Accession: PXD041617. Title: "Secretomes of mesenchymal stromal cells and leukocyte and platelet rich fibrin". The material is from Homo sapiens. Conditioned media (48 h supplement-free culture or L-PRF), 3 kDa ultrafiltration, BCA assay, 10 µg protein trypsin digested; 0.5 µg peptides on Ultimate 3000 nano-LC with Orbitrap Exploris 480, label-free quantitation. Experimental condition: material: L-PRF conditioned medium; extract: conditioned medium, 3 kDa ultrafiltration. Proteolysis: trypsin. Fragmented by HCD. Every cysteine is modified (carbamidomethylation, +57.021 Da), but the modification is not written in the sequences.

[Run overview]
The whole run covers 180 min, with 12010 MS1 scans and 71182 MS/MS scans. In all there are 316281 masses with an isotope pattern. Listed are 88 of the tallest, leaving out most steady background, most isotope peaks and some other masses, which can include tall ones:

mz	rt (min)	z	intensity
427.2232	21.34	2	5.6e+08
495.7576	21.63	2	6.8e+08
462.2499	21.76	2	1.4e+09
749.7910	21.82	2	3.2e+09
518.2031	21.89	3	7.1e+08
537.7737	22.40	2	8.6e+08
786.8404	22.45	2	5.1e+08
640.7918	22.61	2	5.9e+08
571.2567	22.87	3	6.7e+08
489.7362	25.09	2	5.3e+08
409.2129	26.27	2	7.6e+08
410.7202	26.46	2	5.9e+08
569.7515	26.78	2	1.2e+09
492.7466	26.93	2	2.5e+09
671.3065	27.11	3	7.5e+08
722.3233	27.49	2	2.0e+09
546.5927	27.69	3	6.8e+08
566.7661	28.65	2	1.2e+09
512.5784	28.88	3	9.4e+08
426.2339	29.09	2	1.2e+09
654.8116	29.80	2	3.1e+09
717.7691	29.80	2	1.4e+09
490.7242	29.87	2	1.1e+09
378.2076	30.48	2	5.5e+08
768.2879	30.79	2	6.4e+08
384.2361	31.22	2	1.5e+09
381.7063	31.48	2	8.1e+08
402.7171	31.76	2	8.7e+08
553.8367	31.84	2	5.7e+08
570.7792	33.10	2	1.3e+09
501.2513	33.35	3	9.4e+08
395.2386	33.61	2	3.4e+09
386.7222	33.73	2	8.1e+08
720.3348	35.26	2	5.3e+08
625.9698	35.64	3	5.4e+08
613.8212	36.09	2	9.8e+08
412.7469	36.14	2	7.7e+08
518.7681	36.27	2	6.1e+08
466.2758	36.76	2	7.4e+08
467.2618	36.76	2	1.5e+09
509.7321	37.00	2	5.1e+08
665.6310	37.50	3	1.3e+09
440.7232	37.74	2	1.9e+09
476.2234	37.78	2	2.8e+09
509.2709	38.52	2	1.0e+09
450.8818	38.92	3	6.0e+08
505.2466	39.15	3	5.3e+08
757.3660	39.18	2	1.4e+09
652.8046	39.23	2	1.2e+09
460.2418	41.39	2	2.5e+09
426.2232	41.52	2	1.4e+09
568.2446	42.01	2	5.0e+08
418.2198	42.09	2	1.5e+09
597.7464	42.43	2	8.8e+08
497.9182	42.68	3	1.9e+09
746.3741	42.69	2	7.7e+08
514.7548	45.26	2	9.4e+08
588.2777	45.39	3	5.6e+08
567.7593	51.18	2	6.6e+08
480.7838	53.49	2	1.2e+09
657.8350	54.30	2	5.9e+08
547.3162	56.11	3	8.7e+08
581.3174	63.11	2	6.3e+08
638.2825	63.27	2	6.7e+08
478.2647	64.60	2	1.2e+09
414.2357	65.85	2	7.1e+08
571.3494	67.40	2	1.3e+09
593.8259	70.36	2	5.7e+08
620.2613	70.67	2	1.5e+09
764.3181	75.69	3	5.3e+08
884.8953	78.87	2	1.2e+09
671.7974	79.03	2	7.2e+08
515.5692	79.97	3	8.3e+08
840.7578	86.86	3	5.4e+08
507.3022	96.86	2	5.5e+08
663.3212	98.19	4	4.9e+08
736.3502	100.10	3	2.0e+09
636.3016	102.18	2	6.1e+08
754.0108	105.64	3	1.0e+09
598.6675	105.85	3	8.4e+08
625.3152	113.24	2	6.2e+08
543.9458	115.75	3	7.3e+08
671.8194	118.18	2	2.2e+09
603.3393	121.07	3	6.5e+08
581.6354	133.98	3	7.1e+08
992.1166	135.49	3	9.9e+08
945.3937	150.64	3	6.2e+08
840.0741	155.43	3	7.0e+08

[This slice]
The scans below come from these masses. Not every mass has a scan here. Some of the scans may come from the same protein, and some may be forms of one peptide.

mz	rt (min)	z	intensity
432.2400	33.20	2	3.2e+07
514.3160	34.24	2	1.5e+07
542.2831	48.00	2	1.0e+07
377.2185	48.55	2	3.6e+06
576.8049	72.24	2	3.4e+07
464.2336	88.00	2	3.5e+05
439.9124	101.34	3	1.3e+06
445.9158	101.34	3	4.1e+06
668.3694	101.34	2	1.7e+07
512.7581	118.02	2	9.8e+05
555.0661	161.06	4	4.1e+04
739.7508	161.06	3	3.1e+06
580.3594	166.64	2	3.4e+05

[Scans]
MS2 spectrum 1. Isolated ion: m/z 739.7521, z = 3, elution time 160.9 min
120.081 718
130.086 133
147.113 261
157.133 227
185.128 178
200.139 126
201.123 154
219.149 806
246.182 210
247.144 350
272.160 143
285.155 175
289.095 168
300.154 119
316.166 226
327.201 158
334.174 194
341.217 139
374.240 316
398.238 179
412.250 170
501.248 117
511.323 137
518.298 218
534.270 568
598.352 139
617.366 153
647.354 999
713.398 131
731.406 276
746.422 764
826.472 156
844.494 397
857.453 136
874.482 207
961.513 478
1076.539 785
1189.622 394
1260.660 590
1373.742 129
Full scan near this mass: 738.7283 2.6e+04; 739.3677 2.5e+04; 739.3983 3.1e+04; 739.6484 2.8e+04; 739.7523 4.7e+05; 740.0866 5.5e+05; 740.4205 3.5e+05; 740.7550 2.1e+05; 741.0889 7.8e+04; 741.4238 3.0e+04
Candidate: VFSLAVNLIAIDSQVLCGAVK
Reliability: confident
Ions assigned:
| m/z | ion |
|---|---|
| 120.08 | immonium F |
| 130.09 | y1-NH3 |
| 147.11 | y1 |
| 157.13 | int(LA-CO) |
| 185.13 | int(LA) |
| 201.12 | int(SL) |
| 219.15 | a2 |
| 246.18 | y2 |
| 247.14 | b2 |
| 272.16 | int(SLA) |
| 285.16 | int(AVN) |
| 289.10 | int(CGA) |
| 300.15 | int(AID) |
| 316.17 | b3-H2O |
| 327.20 | int(VNL) |
| 334.17 | b3 |
| 341.22 | int(NLI) |
| 374.24 | y4 |
| 398.24 | int(LAVN) |
| 501.25 | int(QVLC) |
| 518.30 | b5 |
| 534.27 | y5 |
| 617.37 | b6 |
| 647.35 | y6 |
| 713.40 | b7-H2O |
| 731.41 | b7 |
| 746.42 | y7 |
| 844.49 | b8 |
| 857.45 | y8-NH3 |
| 874.48 | y8 |
| 961.51 | y9 |
| 1076.54 | y10 |
| 1189.62 | y11 |
| 1260.66 | y12 |
| 1373.74 | y13 |

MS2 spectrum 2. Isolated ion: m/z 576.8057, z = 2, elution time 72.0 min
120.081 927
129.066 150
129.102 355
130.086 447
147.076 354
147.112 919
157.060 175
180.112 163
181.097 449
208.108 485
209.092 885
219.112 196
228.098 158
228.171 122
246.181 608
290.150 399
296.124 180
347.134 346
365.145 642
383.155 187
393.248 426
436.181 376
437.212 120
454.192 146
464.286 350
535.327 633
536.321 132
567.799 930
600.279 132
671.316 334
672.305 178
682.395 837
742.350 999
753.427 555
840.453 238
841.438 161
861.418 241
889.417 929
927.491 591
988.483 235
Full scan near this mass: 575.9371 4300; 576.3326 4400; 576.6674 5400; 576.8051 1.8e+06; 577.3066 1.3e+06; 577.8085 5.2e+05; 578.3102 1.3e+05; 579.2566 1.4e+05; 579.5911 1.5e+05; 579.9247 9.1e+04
Candidate: QPSSAFAAFVK
Reliability: confident
Ions assigned:
| m/z | ion |
|---|---|
| 120.08 | immonium F |
| 129.10 | y1-H2O |
| 130.09 | y1-NH3 |
| 147.11 | y1 |
| 208.11 | b2-H2O |
| 209.09 | b2-NH3 |
| 219.11 | int(AF) |
| 228.17 | y2-H2O |
| 246.18 | y2 |
| 290.15 | int(AFA) |
| 296.12 | b3-NH3 |
| 383.16 | b4-NH3 |
| 393.25 | y3 |
| 454.19 | b5-NH3 |
| 464.29 | y4 |
| 535.33 | y5 |
| 567.80 | parent-H2O^2+ |
| 600.28 | b6-H2O |
| 671.32 | b7-H2O |
| 682.40 | y6 |
| 742.35 | b8-H2O |
| 753.43 | y7 |
| 840.45 | y8 |
| 889.42 | b9-H2O |
| 927.49 | y9 |
| 988.48 | b10-H2O |

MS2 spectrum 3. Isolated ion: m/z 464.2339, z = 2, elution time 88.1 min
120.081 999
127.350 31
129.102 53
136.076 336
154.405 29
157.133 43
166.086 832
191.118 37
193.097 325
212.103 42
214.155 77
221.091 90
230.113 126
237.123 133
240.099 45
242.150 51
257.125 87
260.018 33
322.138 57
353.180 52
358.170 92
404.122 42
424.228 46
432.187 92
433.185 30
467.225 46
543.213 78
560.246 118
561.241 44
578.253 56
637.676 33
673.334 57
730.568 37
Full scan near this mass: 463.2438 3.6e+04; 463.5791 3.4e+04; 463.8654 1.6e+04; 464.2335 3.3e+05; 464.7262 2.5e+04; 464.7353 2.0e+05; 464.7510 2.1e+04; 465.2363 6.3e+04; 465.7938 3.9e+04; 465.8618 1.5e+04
Candidate: GYTQQLAF
Reliability: confident
Ions assigned:
| m/z | ion |
|---|---|
| 120.08 | immonium F |
| 136.08 | immonium Y |
| 166.09 | y1 |
| 193.10 | a2 |
| 212.10 | int(TQ-H2O) |
| 214.16 | int(QL-CO) |
| 221.09 | b2 |
| 230.11 | int(TQ) |
| 237.12 | y2 |
| 242.15 | int(QL) |
| 257.13 | int(QQ) |
| 322.14 | b3 |
| 358.17 | int(TQQ) |
| 432.19 | b4-H2O |
| 560.25 | b5-H2O |
| 578.25 | b5 |
| 673.33 | b6-H2O |

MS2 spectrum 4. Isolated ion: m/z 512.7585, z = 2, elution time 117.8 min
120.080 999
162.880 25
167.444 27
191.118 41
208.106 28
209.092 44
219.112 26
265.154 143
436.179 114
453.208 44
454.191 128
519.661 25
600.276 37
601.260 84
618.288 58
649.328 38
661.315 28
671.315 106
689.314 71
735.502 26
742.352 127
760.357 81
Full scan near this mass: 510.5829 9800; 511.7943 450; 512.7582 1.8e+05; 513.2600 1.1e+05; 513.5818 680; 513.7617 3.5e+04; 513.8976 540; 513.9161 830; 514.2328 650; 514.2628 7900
Candidate: QPSSAFAAFV
Reliability: probable
Ions assigned:
| m/z | ion |
|---|---|
| 120.08 | immonium F |
| 191.12 | int(AF-CO) |
| 208.11 | b2-H2O |
| 209.09 | b2-NH3 |
| 219.11 | int(AF) |
| 265.15 | y2 |
| 453.21 | b5-H2O |
| 454.19 | b5-NH3 |
| 600.28 | b6-H2O |
| 601.26 | b6-NH3 |
| 618.29 | b6 |
| 671.32 | b7-H2O |
| 689.31 | b7 |
| 742.35 | b8-H2O |
| 760.36 | b8 |

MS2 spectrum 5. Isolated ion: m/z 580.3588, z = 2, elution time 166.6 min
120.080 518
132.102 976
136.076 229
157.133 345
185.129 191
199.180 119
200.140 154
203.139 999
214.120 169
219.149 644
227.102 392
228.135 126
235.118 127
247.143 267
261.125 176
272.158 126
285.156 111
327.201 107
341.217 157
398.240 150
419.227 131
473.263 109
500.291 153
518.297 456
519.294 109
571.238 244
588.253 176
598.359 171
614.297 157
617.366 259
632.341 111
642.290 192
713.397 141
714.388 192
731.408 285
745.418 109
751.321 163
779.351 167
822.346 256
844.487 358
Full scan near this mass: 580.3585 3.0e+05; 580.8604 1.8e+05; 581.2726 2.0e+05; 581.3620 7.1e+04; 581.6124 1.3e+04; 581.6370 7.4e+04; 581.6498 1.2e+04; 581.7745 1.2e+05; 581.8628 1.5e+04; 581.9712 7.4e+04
Compared with scan 1, the neutral mass is about 1057.53 Da lighter. Recurring here: that scan's b2, b5, b6, b7 and b8.
Candidate: VFSLAVNLIAI
Reliability: confident
Ions assigned:
| m/z | ion |
|---|---|
| 120.08 | immonium F |
| 132.10 | y1 |
| 185.13 | y2-H2O |
| 200.14 | int(NL-CO) |
| 203.14 | y2 |
| 214.12 | int(VN) |
| 219.15 | a2 |
| 228.14 | int(NL) |
| 247.14 | b2 |
| 272.16 | int(SLA) |
| 285.16 | int(AVN) |
| 327.20 | int(VNL) |
| 341.22 | int(NLI) |
| 398.24 | int(LAVN) |
| 419.23 | int(FSLA) |
| 500.29 | b5-H2O |
| 518.30 | b5 |
| 617.37 | b6 |
| 713.40 | b7-H2O |
| 714.39 | b7-NH3 |
| 731.41 | b7 |
| 844.49 | b8 |

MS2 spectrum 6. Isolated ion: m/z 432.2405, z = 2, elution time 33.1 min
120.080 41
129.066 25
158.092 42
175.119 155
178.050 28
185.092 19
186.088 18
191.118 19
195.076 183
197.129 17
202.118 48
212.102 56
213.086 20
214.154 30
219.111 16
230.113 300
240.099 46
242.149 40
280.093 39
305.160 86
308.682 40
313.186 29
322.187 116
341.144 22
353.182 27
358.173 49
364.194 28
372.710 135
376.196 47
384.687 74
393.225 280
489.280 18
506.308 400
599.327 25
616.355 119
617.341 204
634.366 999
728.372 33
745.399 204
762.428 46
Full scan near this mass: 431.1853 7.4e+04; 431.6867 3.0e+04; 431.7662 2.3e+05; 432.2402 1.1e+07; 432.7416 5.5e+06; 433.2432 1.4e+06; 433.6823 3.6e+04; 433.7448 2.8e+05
Candidate: TQQLAFR
Reliability: confident
Ions assigned:
| m/z | ion |
|---|---|
| 120.08 | immonium F |
| 158.09 | y1-NH3 |
| 175.12 | y1 |
| 191.12 | int(AF-CO) |
| 202.12 | a2 |
| 212.10 | b2-H2O |
| 213.09 | b2-NH3 |
| 214.15 | int(QL-CO) |
| 219.11 | int(AF) |
| 230.11 | b2 |
| 242.15 | int(QL) |
| 305.16 | y2-NH3 |
| 313.19 | int(QLA) |
| 322.19 | y2 |
| 341.14 | b3-NH3 |
| 358.17 | b3 |
| 376.20 | y3-NH3 |
| 393.23 | y3 |
| 489.28 | y4-NH3 |
| 506.31 | y4 |
| 617.34 | y5-NH3 |
| 634.37 | y5 |
| 745.40 | y6-NH3 |
| 762.43 | y6 |

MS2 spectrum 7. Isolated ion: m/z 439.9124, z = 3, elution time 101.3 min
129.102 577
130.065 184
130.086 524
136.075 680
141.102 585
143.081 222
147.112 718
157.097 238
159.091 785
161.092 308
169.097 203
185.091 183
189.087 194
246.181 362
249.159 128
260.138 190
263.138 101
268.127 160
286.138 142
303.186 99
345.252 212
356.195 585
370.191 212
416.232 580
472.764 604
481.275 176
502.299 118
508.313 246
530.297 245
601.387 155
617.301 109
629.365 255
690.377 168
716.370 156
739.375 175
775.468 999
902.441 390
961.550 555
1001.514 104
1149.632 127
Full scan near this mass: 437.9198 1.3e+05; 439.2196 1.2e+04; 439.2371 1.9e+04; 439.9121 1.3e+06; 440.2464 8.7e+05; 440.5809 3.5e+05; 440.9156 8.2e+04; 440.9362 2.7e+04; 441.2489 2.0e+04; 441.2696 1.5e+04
Candidate: APSTWLT[Dehydrated]AYVVK
Reliability: probable
Ions assigned:
| m/z | ion |
|---|---|
| 129.10 | y1-H2O |
| 130.09 | y1-NH3 |
| 136.08 | immonium Y |
| 141.10 | a2 |
| 147.11 | y1 |
| 157.10 | int(PS-CO) |
| 159.09 | immonium W |
| 161.09 | int(ST-CO) |
| 169.10 | b2 |
| 185.09 | int(PS) |
| 189.09 | int(ST) |
| 246.18 | y2 |
| 263.14 | int(YV) |
| 268.13 | int(PST-H2O) |
| 286.14 | int(PST) |
| 345.25 | y3 |
| 416.23 | y11^3+ |
| 472.76 | y8-NH3^2+ |
| 481.28 | y8^2+ |
| 508.31 | y4 |
| 739.38 | b7 |
| 775.47 | y7 |
| 961.55 | y8 |
| 1149.63 | y10 |

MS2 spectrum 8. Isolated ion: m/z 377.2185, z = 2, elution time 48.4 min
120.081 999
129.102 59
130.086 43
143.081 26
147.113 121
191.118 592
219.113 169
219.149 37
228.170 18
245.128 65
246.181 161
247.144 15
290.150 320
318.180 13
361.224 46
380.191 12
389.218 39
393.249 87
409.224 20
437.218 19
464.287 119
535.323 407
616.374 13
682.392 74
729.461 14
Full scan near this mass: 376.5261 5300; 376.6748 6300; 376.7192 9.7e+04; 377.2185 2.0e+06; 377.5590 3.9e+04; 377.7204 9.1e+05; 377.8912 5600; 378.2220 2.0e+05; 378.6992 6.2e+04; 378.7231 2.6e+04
Compared with scan 2, this peptide measures about 399.17 Da lighter. Recurring here: scan 2's y1, y2, y3, y4, y5 and y6.
Candidate: AFAAFVK
Reliability: confident
Ions assigned:
| m/z | ion |
|---|---|
| 120.08 | immonium F |
| 129.10 | y1-H2O |
| 130.09 | y1-NH3 |
| 143.08 | int(AA) |
| 147.11 | y1 |
| 191.12 | a2 |
| 219.11 | b2 |
| 219.15 | int(FV-CO) |
| 228.17 | y2-H2O |
| 246.18 | y2 |
| 247.14 | int(FV) |
| 290.15 | b3 |
| 318.18 | int(AFV) |
| 389.22 | int(AAFV) |
| 393.25 | y3 |
| 437.22 | int(FAAF) |
| 464.29 | y4 |
| 535.32 | y5 |
| 682.39 | y6 |

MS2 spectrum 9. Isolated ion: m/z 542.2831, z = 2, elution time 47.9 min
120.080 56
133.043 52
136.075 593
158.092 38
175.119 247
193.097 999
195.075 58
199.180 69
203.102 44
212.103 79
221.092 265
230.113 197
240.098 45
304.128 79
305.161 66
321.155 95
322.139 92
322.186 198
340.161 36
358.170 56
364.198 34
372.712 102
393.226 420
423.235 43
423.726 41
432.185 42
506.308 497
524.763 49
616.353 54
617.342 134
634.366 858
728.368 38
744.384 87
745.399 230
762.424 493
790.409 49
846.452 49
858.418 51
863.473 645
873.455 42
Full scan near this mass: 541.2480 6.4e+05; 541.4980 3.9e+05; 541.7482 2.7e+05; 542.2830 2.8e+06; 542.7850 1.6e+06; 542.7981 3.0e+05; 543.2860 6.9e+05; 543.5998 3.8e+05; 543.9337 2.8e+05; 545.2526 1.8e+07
Compared with scan 3, the neutral mass is about 156.10 Da heavier. Shared peaks include that scan's b2 and b3. Shifted by that mass: scan 3's y1 to 322.19 (y2 here), y2 to 393.23 (y3 here).
Candidate: GYTQQLAFR
Reliability: confident
Ions assigned:
| m/z | ion |
|---|---|
| 120.08 | immonium F |
| 136.08 | immonium Y |
| 158.09 | y1-NH3 |
| 175.12 | y1 |
| 193.10 | a2 |
| 212.10 | int(TQ-H2O) |
| 221.09 | b2 |
| 230.11 | int(TQ) |
| 304.13 | b3-H2O |
| 305.16 | y2-NH3 |
| 322.14 | b3 |
| 322.19 | y2 |
| 340.16 | int(TQQ-H2O) |
| 358.17 | int(TQQ) |
| 393.23 | y3 |
| 423.24 | y7-H2O^2+ |
| 423.73 | y7-NH3^2+ |
| 432.19 | b4-H2O |
| 506.31 | y4 |
| 617.34 | y5-NH3 |
| 634.37 | y5 |
| 745.40 | y6-NH3 |
| 762.42 | y6 |
| 846.45 | y7-NH3 |
| 863.47 | y7 |

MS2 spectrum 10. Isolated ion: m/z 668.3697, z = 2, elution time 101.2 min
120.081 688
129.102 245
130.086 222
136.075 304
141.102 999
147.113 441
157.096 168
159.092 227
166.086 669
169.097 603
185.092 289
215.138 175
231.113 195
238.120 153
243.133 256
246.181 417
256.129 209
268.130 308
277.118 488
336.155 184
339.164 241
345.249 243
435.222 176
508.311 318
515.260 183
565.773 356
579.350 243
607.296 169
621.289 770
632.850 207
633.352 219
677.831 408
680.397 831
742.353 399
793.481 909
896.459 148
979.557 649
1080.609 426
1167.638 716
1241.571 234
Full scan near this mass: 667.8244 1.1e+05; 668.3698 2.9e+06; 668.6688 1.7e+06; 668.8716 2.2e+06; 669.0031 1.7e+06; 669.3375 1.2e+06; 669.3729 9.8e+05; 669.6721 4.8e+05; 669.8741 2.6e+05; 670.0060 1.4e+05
Against scan 7, this peptide measures about 18.01 Da heavier. Shared peaks include scan 7's b2, y1, y2, y3 and y4. Shifted by that mass: scan 7's y7 to 793.48, y8 to 979.56, y10 to 1167.64.
Candidate: APSTWLTAYVVK
Reliability: confident
Ions assigned:
| m/z | ion |
|---|---|
| 129.10 | y1-H2O |
| 130.09 | y1-NH3 |
| 136.08 | immonium Y |
| 141.10 | a2 |
| 147.11 | y1 |
| 157.10 | int(PS-CO) |
| 159.09 | immonium W |
| 169.10 | b2 |
| 185.09 | int(PS) |
| 215.14 | int(LT) |
| 238.12 | b3-H2O |
| 246.18 | y2 |
| 256.13 | b3 |
| 336.16 | int(TAY) |
| 339.16 | b4-H2O |
| 345.25 | y3 |
| 435.22 | int(TAYV) |
| 508.31 | y4 |
| 579.35 | y5 |
| 632.85 | y11^2+ |
| 633.35 | y11^2+ iso1 |
| 680.40 | y6 |
| 793.48 | y7 |
| 979.56 | y8 |
| 1080.61 | y9 |
| 1167.64 | y10 |

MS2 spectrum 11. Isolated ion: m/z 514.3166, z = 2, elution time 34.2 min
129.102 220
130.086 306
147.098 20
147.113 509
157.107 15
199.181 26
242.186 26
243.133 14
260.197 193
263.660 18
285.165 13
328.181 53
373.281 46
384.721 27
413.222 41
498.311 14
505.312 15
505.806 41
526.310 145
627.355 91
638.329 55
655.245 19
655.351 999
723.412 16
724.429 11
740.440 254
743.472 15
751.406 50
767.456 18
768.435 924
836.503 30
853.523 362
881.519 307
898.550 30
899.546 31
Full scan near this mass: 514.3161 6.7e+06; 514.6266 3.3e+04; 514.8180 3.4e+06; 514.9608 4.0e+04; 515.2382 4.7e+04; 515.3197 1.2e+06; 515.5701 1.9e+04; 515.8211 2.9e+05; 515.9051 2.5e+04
Candidate: RQGALELIK
Reliability: confident
Ions assigned:
| m/z | ion |
|---|---|
| 129.10 | y1-H2O |
| 130.09 | y1-NH3 |
| 147.11 | y1 |
| 242.19 | y2-H2O |
| 243.13 | int(LE) |
| 260.20 | y2 |
| 263.66 | b5^2+ |
| 285.17 | b2 |
| 328.18 | b6^2+ |
| 373.28 | y3 |
| 384.72 | b7^2+ |
| 413.22 | b4 |
| 498.31 | a5 |
| 505.31 | parent-H2O^2+ |
| 505.81 | parent-NH3^2+ |
| 526.31 | b5 |
| 627.36 | a6 |
| 638.33 | b6-NH3 |
| 655.35 | b6 |
| 740.44 | a7 |
| 743.47 | y7 |
| 751.41 | b7-NH3 |
| 768.44 | b7 |
| 853.52 | y8-H2O |
| 881.52 | b8 |

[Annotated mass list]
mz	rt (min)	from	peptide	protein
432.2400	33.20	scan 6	TQQLAFR	C3
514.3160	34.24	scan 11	RQGALELIK	C3
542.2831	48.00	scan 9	GYTQQLAFR	C3
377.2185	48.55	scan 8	AFAAFVK	C3
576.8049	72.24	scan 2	QPSSAFAAFVK	C3
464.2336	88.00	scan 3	GYTQQLAF	C3
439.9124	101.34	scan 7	APSTWLT[Dehydrated]AYVVK	C3
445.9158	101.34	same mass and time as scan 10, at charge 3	APSTWLTAYVVK	C3
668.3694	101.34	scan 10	APSTWLTAYVVK	C3
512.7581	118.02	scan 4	QPSSAFAAFV	C3
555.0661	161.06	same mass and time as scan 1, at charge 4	VFSLAVNLIAIDSQVLCGAVK	C3
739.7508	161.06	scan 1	VFSLAVNLIAIDSQVLCGAVK	C3
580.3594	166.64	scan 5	VFSLAVNLIAI	C3

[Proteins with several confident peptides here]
- Scans 1, 2, 3, 4, 5, 6, 7, 8, 9, 10 and 11: 10 peptides of Complement C3 (C3, P01024). These scans cover residues 1042-1050, 1052-1071 and 1073-1105 of its 1663 residues.